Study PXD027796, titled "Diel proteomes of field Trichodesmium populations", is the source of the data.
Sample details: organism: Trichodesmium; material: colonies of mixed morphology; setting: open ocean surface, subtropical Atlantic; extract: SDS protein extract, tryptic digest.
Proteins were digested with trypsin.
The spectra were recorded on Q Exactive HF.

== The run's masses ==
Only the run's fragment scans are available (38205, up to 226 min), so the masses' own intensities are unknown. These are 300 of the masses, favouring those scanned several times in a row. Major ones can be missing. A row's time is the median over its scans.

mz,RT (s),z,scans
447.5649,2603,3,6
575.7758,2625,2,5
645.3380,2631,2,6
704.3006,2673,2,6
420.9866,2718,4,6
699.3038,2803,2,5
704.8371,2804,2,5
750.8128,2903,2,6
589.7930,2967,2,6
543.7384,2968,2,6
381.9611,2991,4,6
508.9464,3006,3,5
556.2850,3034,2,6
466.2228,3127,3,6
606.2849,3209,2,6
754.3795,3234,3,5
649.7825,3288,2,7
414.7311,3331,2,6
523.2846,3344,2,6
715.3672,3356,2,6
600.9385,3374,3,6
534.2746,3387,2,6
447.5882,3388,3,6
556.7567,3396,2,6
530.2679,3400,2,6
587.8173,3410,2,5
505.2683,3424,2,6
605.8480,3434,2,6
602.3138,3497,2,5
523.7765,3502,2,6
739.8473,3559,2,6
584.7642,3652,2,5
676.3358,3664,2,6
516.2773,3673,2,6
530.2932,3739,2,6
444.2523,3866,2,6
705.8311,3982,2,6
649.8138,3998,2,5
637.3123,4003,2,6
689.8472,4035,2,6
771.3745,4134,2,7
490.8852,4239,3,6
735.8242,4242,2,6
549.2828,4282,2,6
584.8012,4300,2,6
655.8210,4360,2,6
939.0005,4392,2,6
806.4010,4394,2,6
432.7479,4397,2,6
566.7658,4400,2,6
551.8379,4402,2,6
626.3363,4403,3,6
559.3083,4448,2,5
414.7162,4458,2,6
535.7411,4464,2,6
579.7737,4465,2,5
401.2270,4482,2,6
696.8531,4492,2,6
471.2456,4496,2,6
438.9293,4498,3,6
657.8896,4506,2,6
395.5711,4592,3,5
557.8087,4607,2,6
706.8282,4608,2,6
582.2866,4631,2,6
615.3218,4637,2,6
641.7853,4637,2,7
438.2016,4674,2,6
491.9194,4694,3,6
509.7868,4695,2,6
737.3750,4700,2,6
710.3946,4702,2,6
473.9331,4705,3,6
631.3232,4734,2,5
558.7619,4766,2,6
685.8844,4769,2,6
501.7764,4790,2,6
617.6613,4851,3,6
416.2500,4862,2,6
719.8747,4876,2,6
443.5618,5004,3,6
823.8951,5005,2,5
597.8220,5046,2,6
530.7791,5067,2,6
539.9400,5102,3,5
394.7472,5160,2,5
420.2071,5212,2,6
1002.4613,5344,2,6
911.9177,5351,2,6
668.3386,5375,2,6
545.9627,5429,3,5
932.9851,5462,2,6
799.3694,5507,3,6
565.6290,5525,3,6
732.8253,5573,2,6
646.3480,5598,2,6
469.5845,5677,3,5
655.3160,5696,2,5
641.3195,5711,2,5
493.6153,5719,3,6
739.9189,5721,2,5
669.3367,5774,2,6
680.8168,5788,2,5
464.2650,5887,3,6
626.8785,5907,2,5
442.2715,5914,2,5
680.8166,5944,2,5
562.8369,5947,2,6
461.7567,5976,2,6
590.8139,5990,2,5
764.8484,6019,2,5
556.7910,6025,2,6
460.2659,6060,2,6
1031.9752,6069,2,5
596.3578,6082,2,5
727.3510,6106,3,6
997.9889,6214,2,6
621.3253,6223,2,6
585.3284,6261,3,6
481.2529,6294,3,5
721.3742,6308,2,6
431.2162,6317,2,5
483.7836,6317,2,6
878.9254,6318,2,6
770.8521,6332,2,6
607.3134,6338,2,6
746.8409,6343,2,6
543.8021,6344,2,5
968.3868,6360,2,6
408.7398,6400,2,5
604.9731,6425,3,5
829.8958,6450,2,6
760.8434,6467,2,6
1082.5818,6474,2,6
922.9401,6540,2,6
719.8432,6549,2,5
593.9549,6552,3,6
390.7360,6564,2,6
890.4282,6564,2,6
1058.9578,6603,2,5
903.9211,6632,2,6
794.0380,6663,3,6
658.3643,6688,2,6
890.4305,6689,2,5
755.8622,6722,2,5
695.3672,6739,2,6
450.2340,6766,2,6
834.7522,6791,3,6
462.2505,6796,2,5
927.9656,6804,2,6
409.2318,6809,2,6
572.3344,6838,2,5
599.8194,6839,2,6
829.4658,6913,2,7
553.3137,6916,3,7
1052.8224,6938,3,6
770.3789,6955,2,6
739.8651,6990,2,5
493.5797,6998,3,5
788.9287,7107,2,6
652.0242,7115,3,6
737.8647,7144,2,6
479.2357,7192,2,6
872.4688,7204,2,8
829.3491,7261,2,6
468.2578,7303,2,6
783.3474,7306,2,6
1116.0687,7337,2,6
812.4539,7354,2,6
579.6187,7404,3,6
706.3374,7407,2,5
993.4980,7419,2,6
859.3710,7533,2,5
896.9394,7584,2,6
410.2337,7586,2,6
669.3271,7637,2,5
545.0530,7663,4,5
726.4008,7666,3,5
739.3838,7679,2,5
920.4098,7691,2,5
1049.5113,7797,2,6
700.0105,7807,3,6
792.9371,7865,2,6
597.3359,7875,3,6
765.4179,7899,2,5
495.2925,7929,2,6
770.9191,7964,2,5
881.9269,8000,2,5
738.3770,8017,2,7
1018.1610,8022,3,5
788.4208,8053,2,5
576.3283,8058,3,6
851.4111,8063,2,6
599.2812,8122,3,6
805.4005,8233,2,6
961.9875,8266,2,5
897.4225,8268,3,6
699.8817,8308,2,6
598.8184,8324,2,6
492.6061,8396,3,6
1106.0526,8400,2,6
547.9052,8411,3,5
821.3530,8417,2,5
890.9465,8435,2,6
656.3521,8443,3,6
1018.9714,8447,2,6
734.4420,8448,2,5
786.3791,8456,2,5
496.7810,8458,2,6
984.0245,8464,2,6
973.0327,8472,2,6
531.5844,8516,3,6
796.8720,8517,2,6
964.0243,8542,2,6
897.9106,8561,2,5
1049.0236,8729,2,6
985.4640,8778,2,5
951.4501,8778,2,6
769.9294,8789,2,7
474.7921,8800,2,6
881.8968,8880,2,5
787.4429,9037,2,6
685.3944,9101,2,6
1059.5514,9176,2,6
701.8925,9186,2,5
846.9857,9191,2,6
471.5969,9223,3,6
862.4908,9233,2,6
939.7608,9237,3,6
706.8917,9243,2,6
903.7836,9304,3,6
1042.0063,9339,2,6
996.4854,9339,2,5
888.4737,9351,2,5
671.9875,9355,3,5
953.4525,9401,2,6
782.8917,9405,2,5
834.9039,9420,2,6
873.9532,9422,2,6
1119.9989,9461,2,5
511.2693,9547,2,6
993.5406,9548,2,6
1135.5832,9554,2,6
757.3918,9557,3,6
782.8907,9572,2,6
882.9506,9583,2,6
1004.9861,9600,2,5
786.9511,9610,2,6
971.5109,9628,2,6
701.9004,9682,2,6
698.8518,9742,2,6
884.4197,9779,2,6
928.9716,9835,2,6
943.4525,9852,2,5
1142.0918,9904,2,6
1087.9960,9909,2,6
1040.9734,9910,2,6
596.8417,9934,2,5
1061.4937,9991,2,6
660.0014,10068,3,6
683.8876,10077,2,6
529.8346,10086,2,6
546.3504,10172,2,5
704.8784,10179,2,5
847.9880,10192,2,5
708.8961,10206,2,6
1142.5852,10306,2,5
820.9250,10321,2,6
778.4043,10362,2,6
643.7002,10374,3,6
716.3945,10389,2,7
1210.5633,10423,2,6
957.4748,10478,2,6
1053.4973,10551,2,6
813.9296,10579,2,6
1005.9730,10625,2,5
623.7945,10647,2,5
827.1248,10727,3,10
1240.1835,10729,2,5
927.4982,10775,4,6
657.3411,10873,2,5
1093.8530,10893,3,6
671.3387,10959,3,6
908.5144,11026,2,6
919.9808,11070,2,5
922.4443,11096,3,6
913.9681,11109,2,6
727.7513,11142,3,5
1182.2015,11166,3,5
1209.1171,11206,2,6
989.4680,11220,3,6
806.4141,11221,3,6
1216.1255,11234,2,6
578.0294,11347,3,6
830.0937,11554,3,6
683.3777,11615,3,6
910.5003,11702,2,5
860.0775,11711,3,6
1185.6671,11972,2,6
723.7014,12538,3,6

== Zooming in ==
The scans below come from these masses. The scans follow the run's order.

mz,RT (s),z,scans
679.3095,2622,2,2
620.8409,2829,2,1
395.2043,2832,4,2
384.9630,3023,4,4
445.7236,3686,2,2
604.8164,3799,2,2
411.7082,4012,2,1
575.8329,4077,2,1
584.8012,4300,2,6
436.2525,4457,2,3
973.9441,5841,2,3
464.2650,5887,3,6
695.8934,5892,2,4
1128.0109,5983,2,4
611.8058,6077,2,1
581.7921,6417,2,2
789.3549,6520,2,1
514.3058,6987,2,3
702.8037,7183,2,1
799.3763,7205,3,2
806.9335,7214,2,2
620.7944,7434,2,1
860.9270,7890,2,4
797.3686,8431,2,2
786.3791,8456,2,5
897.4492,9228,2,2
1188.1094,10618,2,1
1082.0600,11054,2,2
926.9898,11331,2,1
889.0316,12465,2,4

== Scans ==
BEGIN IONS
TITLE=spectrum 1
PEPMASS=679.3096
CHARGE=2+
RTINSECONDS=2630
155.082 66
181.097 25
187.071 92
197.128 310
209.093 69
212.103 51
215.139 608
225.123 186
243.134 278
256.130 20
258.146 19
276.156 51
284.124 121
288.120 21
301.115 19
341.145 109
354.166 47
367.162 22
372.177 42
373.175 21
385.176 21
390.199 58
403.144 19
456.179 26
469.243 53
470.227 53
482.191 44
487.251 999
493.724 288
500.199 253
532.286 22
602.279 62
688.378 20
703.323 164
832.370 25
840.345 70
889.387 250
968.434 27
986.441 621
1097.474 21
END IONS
Annotated peaks:
m/z 276.156: y2 +EK
m/z 390.199: y3 +N
m/z 487.251: y4 +P
m/z 602.279: y5 +D
m/z 703.323: y6 +T
m/z 832.370: y7 +E
m/z 889.387: y8 +G
m/z 986.441: y9 +P
m/z 493.724: y9++
m/z 243.134: b2 +EL
m/z 372.177: b3 +E
m/z 258.146: y2-H2O
m/z 373.175: y3-NH3
m/z 469.243: y4-H2O
m/z 470.227: y4-NH3
m/z 1097.474: y10-H2O
m/z 225.123: b2-H2O
m/z 354.166: b3-H2O
m/z 215.139: a2
m/z 155.082: int(PG)
m/z 187.071: int(GE)
m/z 212.103: int(PN)
m/z 284.124: int(EPG)
m/z 288.120: int(GET)
m/z 341.145: int(PNE)
m/z 403.144: int(GETD)
m/z 500.199: int(PGETD)
Ranked matches:
1. ELEPGETDPNEK, probability 99%

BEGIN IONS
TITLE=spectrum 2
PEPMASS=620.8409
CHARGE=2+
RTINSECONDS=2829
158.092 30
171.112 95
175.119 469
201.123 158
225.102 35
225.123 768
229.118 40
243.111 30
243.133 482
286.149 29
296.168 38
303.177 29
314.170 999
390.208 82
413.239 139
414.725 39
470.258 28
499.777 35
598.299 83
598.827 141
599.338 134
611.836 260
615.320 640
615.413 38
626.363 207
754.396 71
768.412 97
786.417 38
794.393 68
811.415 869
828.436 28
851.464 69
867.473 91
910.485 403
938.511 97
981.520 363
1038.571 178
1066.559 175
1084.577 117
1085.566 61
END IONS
Annotated peaks:
m/z 175.119: y1 +R
m/z 303.177: y2 +Q
m/z 390.208: y3 +S
m/z 615.320: y5 +PQ
m/z 828.436: y7 +GR
m/z 414.725: y7++
m/z 499.777: y9++ +AV
m/z 243.133: b2 +(+42.01)-TV
m/z 314.170: b3 +A
m/z 413.239: b4 +V
m/z 470.258: b5 +G
m/z 626.363: b6 +R
m/z 851.464: b8 +PQ
m/z 938.511: b9 +S
m/z 1066.559: b10 +Q
m/z 158.092: y1-NH3
m/z 286.149: y2-NH3
m/z 598.299: y5-NH3
m/z 754.396: y6-NH3
m/z 811.415: y7-NH3
m/z 910.485: y8-NH3
m/z 981.520: y9-NH3
m/z 225.123: b2-H2O
m/z 1038.571: a10
m/z 611.836: p-H2O++
m/z 171.112: int(VA)
Ranked matches:
1. (+42.01)-TVAVGRPQSQR, probability 99%

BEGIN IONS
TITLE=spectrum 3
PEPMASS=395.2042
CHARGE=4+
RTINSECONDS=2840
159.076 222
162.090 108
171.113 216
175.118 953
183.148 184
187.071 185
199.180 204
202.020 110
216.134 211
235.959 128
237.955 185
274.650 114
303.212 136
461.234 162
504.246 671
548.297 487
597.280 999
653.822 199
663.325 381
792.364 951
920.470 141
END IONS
Annotated peaks:
m/z 175.118: y1 +R
m/z 303.212: y2 +K
m/z 548.297: y4 +NM
m/z 274.650: y4++
m/z 663.325: y5 +D
m/z 792.364: y6 +E
m/z 920.470: y7 +K
m/z 504.246: y8++ +S
m/z 597.280: y10++ +GE
m/z 653.822: y11++ +I
m/z 159.076: b2 +TG
m/z 171.113: int(GL)
m/z 187.071: int(GE)
m/z 216.134: int(SK)
Ranked matches:
1. TGLIGESKEDNMKR, probability 99%

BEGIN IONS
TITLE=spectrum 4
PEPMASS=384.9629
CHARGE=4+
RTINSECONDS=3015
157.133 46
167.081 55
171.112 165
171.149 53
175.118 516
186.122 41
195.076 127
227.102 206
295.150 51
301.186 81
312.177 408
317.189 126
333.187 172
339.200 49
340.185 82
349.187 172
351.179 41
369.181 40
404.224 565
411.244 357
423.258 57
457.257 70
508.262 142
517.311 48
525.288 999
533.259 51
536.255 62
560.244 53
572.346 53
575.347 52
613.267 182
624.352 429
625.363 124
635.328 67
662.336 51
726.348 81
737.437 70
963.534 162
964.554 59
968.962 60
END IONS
Annotated peaks: none made
Ranked matches: unidentified

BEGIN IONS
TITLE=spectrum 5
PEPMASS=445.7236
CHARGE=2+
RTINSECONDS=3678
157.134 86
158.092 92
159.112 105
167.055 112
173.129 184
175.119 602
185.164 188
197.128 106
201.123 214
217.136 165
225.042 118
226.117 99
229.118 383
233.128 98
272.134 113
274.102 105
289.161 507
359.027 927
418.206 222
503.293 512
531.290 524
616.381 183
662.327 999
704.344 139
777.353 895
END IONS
Annotated peaks:
m/z 175.119: y1 +R
m/z 289.161: y2 +N
m/z 418.206: y3 +E
m/z 531.290: y4 +I
m/z 662.327: y5 +M
m/z 777.353: y6 +D
m/z 229.118: b2 +ID
m/z 158.092: y1-NH3
m/z 272.134: y2-NH3
m/z 201.123: a2
Ranked matches:
1. IDMIENR, probability 95%

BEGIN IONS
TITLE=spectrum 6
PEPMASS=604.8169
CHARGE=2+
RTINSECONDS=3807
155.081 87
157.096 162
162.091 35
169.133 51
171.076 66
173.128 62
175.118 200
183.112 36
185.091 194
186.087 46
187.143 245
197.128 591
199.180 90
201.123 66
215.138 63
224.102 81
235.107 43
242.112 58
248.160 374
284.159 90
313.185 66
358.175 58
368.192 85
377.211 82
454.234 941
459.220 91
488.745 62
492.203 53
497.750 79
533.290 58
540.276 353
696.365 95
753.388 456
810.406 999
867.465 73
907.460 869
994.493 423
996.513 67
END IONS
Annotated peaks:
m/z 175.118: y1 +R
m/z 377.211: y3 +TT
m/z 540.276: y4 +Y
m/z 696.365: y6 +GV
m/z 753.388: y7 +G
m/z 810.406: y8 +G
m/z 907.460: y9 +P
m/z 454.234: y9++
m/z 994.493: y10 +S
m/z 497.750: y10++
m/z 215.138: b2 +LT
m/z 368.192: y7-H2O++
m/z 488.745: y10-H2O++
m/z 197.128: b2-H2O
m/z 284.159: b3-H2O
m/z 187.143: a2
m/z 155.081: int(PG)
m/z 157.096: int(GV)
m/z 185.091: int(SP)
m/z 224.102: int(SPG-H2O)
m/z 242.112: int(SPG)
Ranked matches:
1. LTSPGGGVYTTR, probability 99%

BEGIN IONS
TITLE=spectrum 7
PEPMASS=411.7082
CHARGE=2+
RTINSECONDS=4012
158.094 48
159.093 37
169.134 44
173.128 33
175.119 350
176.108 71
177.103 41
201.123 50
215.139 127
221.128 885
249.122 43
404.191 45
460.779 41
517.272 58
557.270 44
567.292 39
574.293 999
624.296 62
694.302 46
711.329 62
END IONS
Annotated peaks:
m/z 175.119: y1 +R
m/z 404.191: y3 +ND
m/z 517.272: y4 +L
m/z 574.293: y5 +G
m/z 249.122: b2 +TF
m/z 158.094: y1-NH3
m/z 557.270: y5-NH3
m/z 221.128: a2
Ranked matches:
1. TFGLNDR, probability 90%

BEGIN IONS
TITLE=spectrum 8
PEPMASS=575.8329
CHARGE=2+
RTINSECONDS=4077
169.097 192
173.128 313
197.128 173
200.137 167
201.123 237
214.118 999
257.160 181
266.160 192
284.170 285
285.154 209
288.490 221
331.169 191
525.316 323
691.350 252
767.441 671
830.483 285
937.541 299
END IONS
Annotated peaks:
m/z 284.170: y2 +HK
m/z 525.316: y4 +LQ
m/z 767.441: y6 +LE
m/z 937.541: y8 +AV
m/z 214.118: b3 +AAA
m/z 285.154: b4 +A
m/z 266.160: y2-H2O
m/z 257.160: a4
Ranked matches:
1. AAAAVLELQHK, probability 99%

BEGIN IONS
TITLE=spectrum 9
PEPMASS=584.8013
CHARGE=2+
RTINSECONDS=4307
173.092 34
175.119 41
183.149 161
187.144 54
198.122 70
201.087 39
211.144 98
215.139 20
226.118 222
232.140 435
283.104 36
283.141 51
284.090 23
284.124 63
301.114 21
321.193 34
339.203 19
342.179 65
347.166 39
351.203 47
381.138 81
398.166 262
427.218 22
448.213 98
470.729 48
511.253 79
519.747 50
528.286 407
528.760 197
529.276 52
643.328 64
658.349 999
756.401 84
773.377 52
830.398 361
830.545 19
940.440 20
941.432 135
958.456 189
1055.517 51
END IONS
Annotated peaks:
m/z 175.119: y1 +R
m/z 232.140: y2 +G
m/z 347.166: y3 +D
m/z 448.213: y4 +T
m/z 658.349: y6 +PI
m/z 773.377: y7 +D
m/z 830.398: y8 +G
m/z 958.456: y9 +Q
m/z 1055.517: y10 +P
m/z 211.144: b2 +LP
m/z 339.203: b3 +Q
m/z 511.253: b5 +GD
m/z 940.440: y9-H2O
m/z 941.432: y9-NH3
m/z 470.729: y9-H2O++
m/z 519.747: y10-NH3++
m/z 321.193: b3-H2O
m/z 183.149: a2
m/z 187.144: int(IT-CO)
m/z 198.122: int(PQ-CO)
m/z 215.139: int(IT)
m/z 226.118: int(PQ)
m/z 283.141: int(PQG)
m/z 301.114: int(QGD)
m/z 398.166: int(PQGD)
m/z 427.218: int(DPIT)
Ranked matches:
1. LPQGDPITDGR, probability 99%

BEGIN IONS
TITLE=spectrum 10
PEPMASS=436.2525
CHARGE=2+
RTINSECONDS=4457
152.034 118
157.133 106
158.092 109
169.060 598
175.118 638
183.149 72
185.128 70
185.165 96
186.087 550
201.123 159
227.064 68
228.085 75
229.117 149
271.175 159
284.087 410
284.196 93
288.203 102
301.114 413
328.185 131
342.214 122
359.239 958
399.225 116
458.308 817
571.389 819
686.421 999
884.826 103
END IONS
Annotated peaks:
m/z 175.118: y1 +R
m/z 288.203: y2 +I
m/z 359.239: y3 +A
m/z 458.308: y4 +V
m/z 571.389: y5 +L
m/z 686.421: y6 +D
m/z 186.087: b2 +GQ
m/z 301.114: b3 +D
m/z 271.175: y2-NH3
m/z 342.214: y3-NH3
m/z 399.225: y7-NH3++
m/z 169.060: b2-NH3
m/z 284.087: b3-NH3
m/z 158.092: a2
m/z 157.133: int(AI-CO)
m/z 185.128: int(AI)
m/z 201.123: int(DL-CO)
m/z 229.117: int(DL)
m/z 284.196: int(LVA)
m/z 328.185: int(DLV)
Ranked matches:
1. GQDLVAIR, probability 98%

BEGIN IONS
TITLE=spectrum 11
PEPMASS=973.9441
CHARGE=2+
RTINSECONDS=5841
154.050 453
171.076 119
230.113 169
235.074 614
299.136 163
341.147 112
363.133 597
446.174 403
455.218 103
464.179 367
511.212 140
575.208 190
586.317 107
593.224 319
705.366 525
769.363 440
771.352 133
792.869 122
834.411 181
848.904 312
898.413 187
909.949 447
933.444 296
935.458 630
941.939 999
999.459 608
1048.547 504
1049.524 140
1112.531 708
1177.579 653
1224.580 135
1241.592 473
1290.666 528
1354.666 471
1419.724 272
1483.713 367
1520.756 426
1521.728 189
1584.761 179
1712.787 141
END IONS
Annotated peaks:
m/z 769.363: y6
m/z 898.413: y7 +E
m/z 999.459: y8 +T
m/z 1112.531: y9 +I
m/z 1241.592: y10 +E
m/z 1354.666: y11 +L
m/z 1483.713: y12 +E
m/z 1584.761: y13 +T
m/z 792.869: y13++
m/z 1712.787: y14 +Q
m/z 235.074: b2 +SM(+15.99)
m/z 363.133: b3 +Q
m/z 464.179: b4 +T
m/z 593.224: b5 +E
m/z 705.366: y6-CH4SO
m/z 834.411: y7-CH4SO
m/z 935.458: y8-CH4SO
m/z 1048.547: y9-CH4SO
m/z 1177.579: y10-CH4SO
m/z 1224.580: y10-NH3
m/z 1290.666: y11-CH4SO
m/z 1520.756: y13-CH4SO
m/z 171.076: b2-CH4SO
m/z 299.136: b3-CH4SO
m/z 446.174: b4-H2O
m/z 575.208: b5-H2O
m/z 771.352: b7-CH4SO
m/z 230.113: int(QT)
Ranked matches:
1. SM(+15.99)QTELEITEGM(+15.99)RFDK, probability 99%

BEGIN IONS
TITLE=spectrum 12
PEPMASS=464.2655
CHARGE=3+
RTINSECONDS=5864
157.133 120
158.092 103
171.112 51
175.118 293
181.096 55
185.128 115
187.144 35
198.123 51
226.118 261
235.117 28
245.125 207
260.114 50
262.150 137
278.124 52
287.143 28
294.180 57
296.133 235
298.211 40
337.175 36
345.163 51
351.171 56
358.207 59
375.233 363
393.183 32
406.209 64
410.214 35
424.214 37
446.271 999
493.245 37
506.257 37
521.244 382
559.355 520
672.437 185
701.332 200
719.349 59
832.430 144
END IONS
Annotated peaks:
m/z 175.118: y1 +R
m/z 262.150: y2 +S
m/z 375.233: y3 +L
m/z 446.271: y4 +A
m/z 559.355: y5 +L
m/z 672.437: y6 +L
m/z 296.133: b3 +ASH
m/z 393.183: b4 +P
m/z 521.244: b5 +Q
m/z 719.349: b7 +PT
m/z 832.430: b8 +L
m/z 158.092: y1-NH3
m/z 245.125: y2-NH3
m/z 358.207: y3-NH3
m/z 278.124: b3-H2O
m/z 701.332: b7-H2O
m/z 351.171: b7-H2O++
m/z 157.133: int(LA-CO)
m/z 185.128: int(LA)
m/z 198.123: int(PQ-CO)
m/z 226.118: int(PQ)
m/z 235.117: int(HP)
m/z 298.211: int(LLA)
m/z 424.214: int(PQPT)
Ranked matches:
1. ASHPQPTLLALSR, probability 99%

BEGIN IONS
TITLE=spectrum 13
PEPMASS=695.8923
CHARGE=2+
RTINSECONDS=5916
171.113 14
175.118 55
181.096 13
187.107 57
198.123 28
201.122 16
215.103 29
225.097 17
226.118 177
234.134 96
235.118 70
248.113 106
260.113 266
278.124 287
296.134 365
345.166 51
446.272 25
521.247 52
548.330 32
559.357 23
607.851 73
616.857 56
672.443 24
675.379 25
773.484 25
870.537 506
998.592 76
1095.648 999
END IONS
The same neutral mass as scan 12, at another charge. The peaks in common include scan 12's b3, b5, y1, y4, y5 and y6.
Annotated peaks:
m/z 175.118: y1 +R
m/z 446.272: y4 +ALS
m/z 559.357: y5 +L
m/z 672.443: y6 +L
m/z 773.484: y7 +T
m/z 870.537: y8 +P
m/z 998.592: y9 +Q
m/z 1095.648: y10 +P
m/z 548.330: y10++
m/z 616.857: y11++ +H
m/z 296.134: b3 +ASH
m/z 521.247: b5 +PQ
m/z 607.851: y11-H2O++
m/z 278.124: b3-H2O
m/z 198.123: int(PQ-CO)
m/z 201.122: int(LS)
m/z 225.097: int(SH)
m/z 226.118: int(PQ)
m/z 235.118: int(HP)
Ranked matches:
1. ASHPQPTLLALSR, probability 99%

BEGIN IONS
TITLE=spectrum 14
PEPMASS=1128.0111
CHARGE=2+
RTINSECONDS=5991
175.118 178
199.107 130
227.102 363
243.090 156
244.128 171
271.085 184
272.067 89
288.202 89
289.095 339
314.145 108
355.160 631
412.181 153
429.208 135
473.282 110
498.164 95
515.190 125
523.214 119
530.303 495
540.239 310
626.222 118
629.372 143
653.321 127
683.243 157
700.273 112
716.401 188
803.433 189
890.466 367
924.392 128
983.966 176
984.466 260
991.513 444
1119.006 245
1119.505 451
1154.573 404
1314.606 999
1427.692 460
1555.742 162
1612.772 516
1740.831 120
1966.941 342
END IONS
Annotated peaks: none made
Ranked matches: no reliable match

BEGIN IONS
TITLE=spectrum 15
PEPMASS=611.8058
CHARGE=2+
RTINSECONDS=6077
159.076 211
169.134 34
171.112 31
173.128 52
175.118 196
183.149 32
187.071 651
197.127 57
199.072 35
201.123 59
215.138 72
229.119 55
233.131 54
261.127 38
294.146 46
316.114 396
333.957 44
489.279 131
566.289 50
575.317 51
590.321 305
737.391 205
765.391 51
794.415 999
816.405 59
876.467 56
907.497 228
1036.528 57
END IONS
Annotated peaks:
m/z 175.118: y1 +R
m/z 489.279: y5
m/z 590.321: y6 +T
m/z 737.391: y7 +F
m/z 794.415: y8 +G
m/z 907.497: y9 +I
m/z 1036.528: y10 +E
m/z 187.071: b2 +GE
m/z 316.114: b3 +E
m/z 159.076: a2
m/z 171.112: int(IG)
Ranked matches:
1. GEEIGFTSGGIR, probability 99%

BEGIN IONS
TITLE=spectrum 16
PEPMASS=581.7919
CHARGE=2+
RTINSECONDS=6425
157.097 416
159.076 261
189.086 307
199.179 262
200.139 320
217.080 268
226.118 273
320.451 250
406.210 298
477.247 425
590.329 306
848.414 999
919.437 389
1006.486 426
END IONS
Annotated peaks:
m/z 406.210: y4
m/z 477.247: y5 +A
m/z 590.329: y6 +L
m/z 848.414: y8 +EE
m/z 1006.486: y10 +SA
m/z 157.097: b2 +GV
m/z 200.139: y2-H2O
m/z 226.118: b3-H2O
m/z 159.076: int(SA)
Ranked matches:
1. GVSAEELAGMAK, probability 99%

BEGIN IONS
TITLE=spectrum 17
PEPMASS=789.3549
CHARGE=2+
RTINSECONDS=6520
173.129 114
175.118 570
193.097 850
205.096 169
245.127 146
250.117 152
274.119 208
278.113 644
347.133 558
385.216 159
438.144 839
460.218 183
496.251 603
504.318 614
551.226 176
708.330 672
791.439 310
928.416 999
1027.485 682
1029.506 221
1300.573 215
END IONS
Annotated peaks:
m/z 175.118: y1 +R
m/z 496.251: y4 +GTY
m/z 708.330: y6 +PD
m/z 928.416: y8 +GY
m/z 1027.485: y9 +V
m/z 278.113: b2 +(+57.02)-YG
m/z 438.144: b3 +C(+57.02)
m/z 551.226: b4 +I
m/z 193.097: a1
m/z 250.117: a2
m/z 274.119: int(C(+57.02)I)
Ranked matches:
1. (+57.02)-YGC(+57.02)IVGYPDGTYR, probability 70%

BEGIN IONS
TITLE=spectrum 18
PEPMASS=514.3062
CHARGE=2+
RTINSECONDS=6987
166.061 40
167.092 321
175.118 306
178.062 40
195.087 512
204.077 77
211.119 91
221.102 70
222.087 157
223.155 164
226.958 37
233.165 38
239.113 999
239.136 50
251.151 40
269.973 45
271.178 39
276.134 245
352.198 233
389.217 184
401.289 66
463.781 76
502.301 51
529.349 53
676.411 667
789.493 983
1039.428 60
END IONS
Annotated peaks:
m/z 175.118: y1 +R
m/z 401.289: y3 +LL
m/z 529.349: y4 +Q
m/z 676.411: y5 +F
m/z 789.493: y6 +I
m/z 463.781: y7++ +H
m/z 239.113: b2 +TH
m/z 352.198: b3 +I
m/z 271.178: y2-NH3
m/z 221.102: b2-H2O
m/z 211.119: a2
m/z 223.155: int(HI-CO)
m/z 251.151: int(HI)
m/z 276.134: int(FQ)
m/z 389.217: int(IFQ)
m/z 502.301: int(IFQL)
Ranked matches:
1. THIFQLLR, probability 99%

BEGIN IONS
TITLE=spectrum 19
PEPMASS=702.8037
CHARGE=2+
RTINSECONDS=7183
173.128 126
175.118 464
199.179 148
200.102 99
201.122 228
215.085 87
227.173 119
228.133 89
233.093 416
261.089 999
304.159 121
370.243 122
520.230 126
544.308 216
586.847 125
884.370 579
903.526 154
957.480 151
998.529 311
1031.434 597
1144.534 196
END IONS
Annotated peaks:
m/z 175.118: y1 +R
m/z 304.159: y2 +E
m/z 520.230: y4 +SE
m/z 884.370: y7 +SNY
m/z 1031.434: y8 +F
m/z 261.089: b2 +ME
m/z 233.093: a2
Ranked matches:
1. MELFSNYSEER, probability 90%

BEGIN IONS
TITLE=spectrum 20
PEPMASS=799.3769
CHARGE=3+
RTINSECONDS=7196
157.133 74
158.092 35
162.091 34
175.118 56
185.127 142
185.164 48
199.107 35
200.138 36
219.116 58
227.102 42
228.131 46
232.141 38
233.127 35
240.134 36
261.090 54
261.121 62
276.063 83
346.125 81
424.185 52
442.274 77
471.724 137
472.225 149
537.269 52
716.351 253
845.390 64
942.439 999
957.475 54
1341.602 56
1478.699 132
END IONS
Annotated peaks:
m/z 175.118: y1 +R
m/z 232.141: y2 +G
m/z 442.274: y4 +PI
m/z 716.351: y6 +NC(+57.02)
m/z 845.390: y7 +E
m/z 942.439: y8 +P
m/z 471.724: y8++
m/z 1478.699: y12
m/z 185.127: b2 +LA
m/z 1341.602: b11
m/z 158.092: y1-NH3
m/z 157.133: a2
m/z 199.107: int(PE-CO)
m/z 227.102: int(PE)
m/z 233.127: int(PY-CO)
m/z 261.090: int(EM)
m/z 261.121: int(PY)
m/z 346.125: int(SEE)
m/z 424.185: int(PYY)
m/z 537.269: int(PYYI)
m/z 472.225: y8++ iso1
Ranked matches:
1. LASEEMEKPYYIPENC(+57.02)PIGR, probability 90%

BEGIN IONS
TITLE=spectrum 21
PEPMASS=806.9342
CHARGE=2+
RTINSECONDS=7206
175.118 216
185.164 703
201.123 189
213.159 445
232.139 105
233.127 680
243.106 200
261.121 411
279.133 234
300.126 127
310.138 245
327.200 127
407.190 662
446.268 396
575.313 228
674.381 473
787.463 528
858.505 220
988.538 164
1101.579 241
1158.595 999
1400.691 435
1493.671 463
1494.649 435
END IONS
Annotated peaks:
m/z 175.118: y1 +R
m/z 232.139: y2 +G
m/z 446.268: y4 +TL
m/z 575.313: y5 +E
m/z 674.381: y6 +V
m/z 787.463: y7 +L
m/z 858.505: y8 +A
m/z 1101.579: y10 +NE
m/z 1158.595: y11 +G
m/z 1400.691: y13 +NQ
m/z 213.159: b2 +VI
m/z 327.200: b3 +N
m/z 185.164: a2
m/z 243.106: int(NQ)
m/z 300.126: int(NQG)
Ranked matches:
1. VINQGNEALVETLGR, probability 99%

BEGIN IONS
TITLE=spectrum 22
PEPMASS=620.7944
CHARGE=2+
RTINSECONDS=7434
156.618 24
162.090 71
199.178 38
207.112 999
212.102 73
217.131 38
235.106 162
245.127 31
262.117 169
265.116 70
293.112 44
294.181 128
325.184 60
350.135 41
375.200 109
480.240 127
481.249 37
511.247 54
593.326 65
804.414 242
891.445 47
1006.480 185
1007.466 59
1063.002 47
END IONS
Annotated peaks:
m/z 294.181: y2 +FK
m/z 480.240: y4 +GE
m/z 593.326: y5 +L
m/z 804.414: y7 +PN
m/z 891.445: y8 +S
m/z 1006.480: y9 +D
m/z 235.106: b2 +SF
m/z 350.135: b3 +D
m/z 207.112: a2
m/z 212.102: int(PN)
m/z 325.184: int(PNL)
m/z 511.247: int(PNLGE)
Ranked matches:
1. SFDSPNLGEFK, probability 99%

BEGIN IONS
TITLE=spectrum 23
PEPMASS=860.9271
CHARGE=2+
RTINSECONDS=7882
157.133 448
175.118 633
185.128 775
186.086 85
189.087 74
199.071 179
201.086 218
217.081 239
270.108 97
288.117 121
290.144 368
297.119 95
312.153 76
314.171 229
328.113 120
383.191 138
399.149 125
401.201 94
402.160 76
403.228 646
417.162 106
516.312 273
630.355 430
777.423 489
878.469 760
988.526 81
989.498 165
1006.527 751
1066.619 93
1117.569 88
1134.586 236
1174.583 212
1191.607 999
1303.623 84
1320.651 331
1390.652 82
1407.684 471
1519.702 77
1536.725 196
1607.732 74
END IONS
Annotated peaks:
m/z 175.118: y1 +R
m/z 290.144: y2 +D
m/z 403.228: y3 +L
m/z 516.312: y4 +I
m/z 630.355: y5 +N
m/z 777.423: y6 +F
m/z 878.469: y7 +T
m/z 1006.527: y8 +Q
m/z 1134.586: y9 +Q
m/z 1191.607: y10 +G
m/z 1320.651: y11 +E
m/z 1407.684: y12 +S
m/z 1536.725: y13 +E
m/z 185.128: b2 +IA
m/z 314.171: b3 +E
m/z 401.201: b4 +S
m/z 988.526: y8-H2O
m/z 989.498: y8-NH3
m/z 1117.569: y9-NH3
m/z 1174.583: y10-NH3
m/z 1303.623: y11-NH3
m/z 1390.652: y12-NH3
m/z 1519.702: y13-NH3
m/z 383.191: b4-H2O
m/z 157.133: a2
m/z 186.086: int(GQ)
m/z 189.087: int(ES-CO)
m/z 199.071: int(ES-H2O)
m/z 201.086: int(AE)
m/z 217.081: int(ES)
m/z 270.108: int(AES-H2O)
m/z 288.117: int(AES)
m/z 402.160: int(SEGQ)
m/z 417.162: int(AESE)
Ranked matches:
1. IAESEGQQTFNILDR, probability 99%

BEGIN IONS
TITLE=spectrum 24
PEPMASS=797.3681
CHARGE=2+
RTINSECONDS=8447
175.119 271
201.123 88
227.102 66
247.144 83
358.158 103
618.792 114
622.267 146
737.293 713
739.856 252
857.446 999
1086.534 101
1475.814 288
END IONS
Annotated peaks:
m/z 175.119: y1 +R
m/z 857.446: y8
m/z 618.792: y11++ +LE(+21.98)D
m/z 739.856: y13++ +IE
m/z 358.158: b3 +DIE
m/z 622.267: b5 +LE(+21.98)
m/z 737.293: b6 +D
m/z 201.123: a2
Ranked matches:
1. DIELEDPLENTGAR, carrying a sodium ion in place of a proton (+21.982 Da) at an undetermined site, probability 40%

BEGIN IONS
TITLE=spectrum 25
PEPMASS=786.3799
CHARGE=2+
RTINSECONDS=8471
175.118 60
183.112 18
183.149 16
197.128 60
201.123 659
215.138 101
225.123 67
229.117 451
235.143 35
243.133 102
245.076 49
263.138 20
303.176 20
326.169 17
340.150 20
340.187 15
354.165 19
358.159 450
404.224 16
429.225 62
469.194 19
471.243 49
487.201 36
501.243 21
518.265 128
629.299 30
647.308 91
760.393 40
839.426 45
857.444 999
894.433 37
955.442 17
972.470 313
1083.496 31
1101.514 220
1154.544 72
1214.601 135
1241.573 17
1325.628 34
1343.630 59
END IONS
Annotated peaks:
m/z 175.118: y1 +R
m/z 303.176: y3 +GA
m/z 404.224: y4 +T
m/z 518.265: y5 +N
m/z 647.308: y6 +E
m/z 760.393: y7 +L
m/z 857.444: y8 +P
m/z 429.225: y8++
m/z 972.470: y9 +D
m/z 1101.514: y10 +E
m/z 1214.601: y11 +L
m/z 1343.630: y12 +E
m/z 229.117: b2 +DI
m/z 358.159: b3 +E
m/z 471.243: b4 +L
m/z 501.243: y5-NH3
m/z 629.299: y6-H2O
m/z 839.426: y8-H2O
m/z 955.442: y9-NH3
m/z 1083.496: y10-H2O
m/z 1325.628: y12-H2O
m/z 340.150: b3-H2O
m/z 201.123: a2
m/z 215.138: int(IE-CO)
m/z 225.123: int(IE-H2O)
m/z 243.133: int(IE)
m/z 245.076: int(ED)
m/z 326.169: int(DPL)
m/z 340.187: int(PLE)
m/z 487.201: int(ELED)
Ranked matches:
1. DIELEDPLENTGAR, probability 99%

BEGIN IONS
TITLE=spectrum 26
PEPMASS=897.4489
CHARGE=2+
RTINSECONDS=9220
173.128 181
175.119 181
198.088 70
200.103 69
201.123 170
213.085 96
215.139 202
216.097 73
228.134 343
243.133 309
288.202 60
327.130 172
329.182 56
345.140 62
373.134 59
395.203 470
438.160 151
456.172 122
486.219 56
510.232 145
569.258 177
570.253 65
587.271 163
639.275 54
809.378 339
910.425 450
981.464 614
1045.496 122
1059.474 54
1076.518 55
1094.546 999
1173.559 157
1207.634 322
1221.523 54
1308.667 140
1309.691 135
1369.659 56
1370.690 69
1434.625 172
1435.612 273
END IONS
Annotated peaks:
m/z 175.119: y1 +R
m/z 395.203: y3 +YG
m/z 510.232: y4 +D
m/z 639.275: y5 +E
m/z 809.378: y7 +GL
m/z 910.425: y8 +T
m/z 981.464: y9 +A
m/z 1094.546: y10 +L
m/z 1207.634: y11 +I
m/z 1308.667: y12 +T
m/z 243.133: b2 +IE
m/z 486.219: b4 +EN
m/z 587.271: b5 +T
m/z 569.258: b5-H2O
m/z 215.139: a2
m/z 198.088: int(NT-H2O)
m/z 216.097: int(NT)
m/z 327.130: int(ENT-H2O)
m/z 329.182: int(NTI)
m/z 345.140: int(ENT)
m/z 373.134: int(EEN)
Ranked matches:
1. IEENTILATGLEDYGR, probability 99%

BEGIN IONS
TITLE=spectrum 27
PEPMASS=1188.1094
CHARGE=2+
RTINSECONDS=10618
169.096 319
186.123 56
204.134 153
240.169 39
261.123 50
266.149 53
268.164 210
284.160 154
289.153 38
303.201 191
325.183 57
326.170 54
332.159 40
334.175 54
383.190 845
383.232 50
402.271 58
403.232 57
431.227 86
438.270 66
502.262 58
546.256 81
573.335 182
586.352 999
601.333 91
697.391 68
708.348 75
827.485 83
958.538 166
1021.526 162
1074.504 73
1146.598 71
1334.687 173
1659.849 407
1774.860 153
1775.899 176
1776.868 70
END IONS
Annotated peaks:
m/z 204.134: y2 +GK
m/z 303.201: y3 +V
m/z 402.271: y4 +V
m/z 586.352: y6 +PS
m/z 827.485: y8 +LQ
m/z 958.538: y9 +M
m/z 1146.598: y11 +ST
m/z 1334.687: y13 +ST
m/z 1659.849: y16 +PLD
m/z 1774.860: y17 +D
m/z 1021.526: y20++ +PAV
m/z 334.175: b3 +GIY
m/z 431.227: b4 +P
m/z 502.262: b5 +A
m/z 601.333: b6 +V
m/z 186.123: y2-H2O
m/z 697.391: y7-NH3
m/z 403.232: a4
m/z 573.335: a6
m/z 169.096: int(PA)
m/z 261.123: int(YP)
m/z 266.149: int(PSV-H2O)
m/z 268.164: int(PAV)
m/z 284.160: int(PSV)
m/z 326.170: int(DPL)
m/z 332.159: int(YPA)
m/z 383.190: int(PAVD)
Ranked matches:
1. GIYPAVDPLDSTSTMLQPSVVGK, probability 99%

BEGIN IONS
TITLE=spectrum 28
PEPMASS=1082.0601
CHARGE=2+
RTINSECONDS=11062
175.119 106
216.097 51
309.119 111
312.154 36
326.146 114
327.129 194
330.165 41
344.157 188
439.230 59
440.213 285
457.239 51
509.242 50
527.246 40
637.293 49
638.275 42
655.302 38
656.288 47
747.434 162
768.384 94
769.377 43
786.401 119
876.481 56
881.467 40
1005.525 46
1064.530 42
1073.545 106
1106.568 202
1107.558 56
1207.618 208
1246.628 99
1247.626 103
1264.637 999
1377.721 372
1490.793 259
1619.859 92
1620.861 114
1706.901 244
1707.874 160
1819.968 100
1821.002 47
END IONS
Annotated peaks: none made
Ranked matches: no confident match

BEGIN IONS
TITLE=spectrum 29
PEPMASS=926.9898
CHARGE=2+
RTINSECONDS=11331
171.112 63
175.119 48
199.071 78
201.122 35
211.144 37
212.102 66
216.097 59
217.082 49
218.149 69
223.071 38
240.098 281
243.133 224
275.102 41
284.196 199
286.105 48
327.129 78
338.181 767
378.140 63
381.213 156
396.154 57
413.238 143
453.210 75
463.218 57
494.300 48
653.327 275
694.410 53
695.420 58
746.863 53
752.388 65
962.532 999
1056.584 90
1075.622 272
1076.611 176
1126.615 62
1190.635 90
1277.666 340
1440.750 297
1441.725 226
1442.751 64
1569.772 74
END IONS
Annotated peaks:
m/z 175.119: y1 +R
m/z 338.181: y2 +Y
m/z 453.210: y3 +D
m/z 653.327: y5 +SI
m/z 752.388: y6 +V
m/z 962.532: y8 +PL
m/z 1075.622: y9 +L
m/z 1190.635: y10 +D
m/z 1277.666: y11 +S
m/z 1440.750: y12 +Y
m/z 1569.772: y13 +E
m/z 171.112: b2 +GI
m/z 284.196: b3 +I
m/z 413.238: b4 +E
m/z 201.122: int(SI)
m/z 211.144: int(LP)
m/z 243.133: int(IE)
Ranked matches:
1. GIIEYSDLPLVSIDYR, probability 99%

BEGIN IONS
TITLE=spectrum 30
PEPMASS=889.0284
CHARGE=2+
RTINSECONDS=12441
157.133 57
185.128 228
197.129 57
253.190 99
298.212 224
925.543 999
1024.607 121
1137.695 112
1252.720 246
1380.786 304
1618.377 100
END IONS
Annotated peaks:
m/z 925.543: y8
m/z 1024.607: y9 +V
m/z 1137.695: y10 +L
m/z 1252.720: y11 +D
m/z 1380.786: y12 +Q
m/z 185.128: b2 +IA
m/z 298.212: b3 +L
m/z 157.133: a2
m/z 197.129: int(VP)
Ranked matches:
1. IALVQDLVPVLE(+14.02)QVAR, probability 35%

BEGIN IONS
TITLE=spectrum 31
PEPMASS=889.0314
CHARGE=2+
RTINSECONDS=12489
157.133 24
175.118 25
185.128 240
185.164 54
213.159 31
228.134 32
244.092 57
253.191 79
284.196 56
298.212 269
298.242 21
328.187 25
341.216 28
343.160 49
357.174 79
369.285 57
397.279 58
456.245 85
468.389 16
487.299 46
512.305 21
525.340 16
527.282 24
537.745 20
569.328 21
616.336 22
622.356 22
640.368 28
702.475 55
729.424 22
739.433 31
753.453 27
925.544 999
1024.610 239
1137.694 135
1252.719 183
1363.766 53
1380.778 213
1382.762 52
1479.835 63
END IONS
Annotated peaks:
m/z 175.118: y1 +R
m/z 616.336: y5
m/z 729.424: y6 +L
m/z 925.544: y8 +PV
m/z 1024.610: y9 +V
m/z 1137.694: y10 +L
m/z 1252.719: y11 +D
m/z 1380.778: y12 +Q
m/z 1479.835: y13 +V
m/z 185.128: b2 +IA
m/z 298.212: b3 +L
m/z 397.279: b4 +V
m/z 525.340: b5 +Q
m/z 640.368: b6 +D
m/z 753.453: b7 +L
m/z 622.356: b6-H2O
m/z 157.133: a2
m/z 369.285: a4
m/z 185.164: int(LV-CO)
m/z 213.159: int(LV)
m/z 228.134: int(VQ)
m/z 244.092: int(QD)
m/z 284.196: int(ALV)
m/z 328.187: int(DLV)
m/z 341.216: int(LVQ)
m/z 343.160: int(VQD)
m/z 357.174: int(QDL)
m/z 456.245: int(LVQD)
Ranked matches:
1. IALVQDLVPVLE(+14.02)QVAR, probability 70%
2. IALVQDLVPVLEQVAR(+14.02), probability 10%
The doubt is over which residue is modified.

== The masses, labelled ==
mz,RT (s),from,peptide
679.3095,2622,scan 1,ELEPGETDPNEK
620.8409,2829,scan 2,(+42.01)-TVAVGRPQSQR
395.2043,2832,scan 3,TGLIGESKEDNMKR
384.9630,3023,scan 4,no label
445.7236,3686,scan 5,IDMIENR
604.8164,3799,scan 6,LTSPGGGVYTTR
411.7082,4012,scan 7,TFGLNDR
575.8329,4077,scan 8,AAAAVLELQHK
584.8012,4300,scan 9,LPQGDPITDGR
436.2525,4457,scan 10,GQDLVAIR
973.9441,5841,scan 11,SM(+15.99)QTELEITEGM(+15.99)RFDK
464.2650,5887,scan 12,ASHPQPTLLALSR
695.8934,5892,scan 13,ASHPQPTLLALSR
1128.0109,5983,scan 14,no label
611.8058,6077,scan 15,GEEIGFTSGGIR
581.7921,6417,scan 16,GVSAEELAGMAK
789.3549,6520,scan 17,(+57.02)-YGC(+57.02)IVGYPDGTYR (uncertain)
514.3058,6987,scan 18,THIFQLLR
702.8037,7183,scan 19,MELFSNYSEER
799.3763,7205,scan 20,LASEEMEKPYYIPENC(+57.02)PIGR
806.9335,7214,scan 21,VINQGNEALVETLGR
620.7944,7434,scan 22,SFDSPNLGEFK
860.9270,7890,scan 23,IAESEGQQTFNILDR
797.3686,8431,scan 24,"DIELEDPLENTGAR plus a sodium ion in place of a proton (+21.982 Da), site not determined (only a guess)"
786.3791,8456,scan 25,DIELEDPLENTGAR
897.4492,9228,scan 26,IEENTILATGLEDYGR
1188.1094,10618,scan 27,GIYPAVDPLDSTSTMLQPSVVGK
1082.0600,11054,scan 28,no label
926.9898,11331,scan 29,GIIEYSDLPLVSIDYR
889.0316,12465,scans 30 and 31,IALVQDLVPVLE(+14.02)QVAR (uncertain)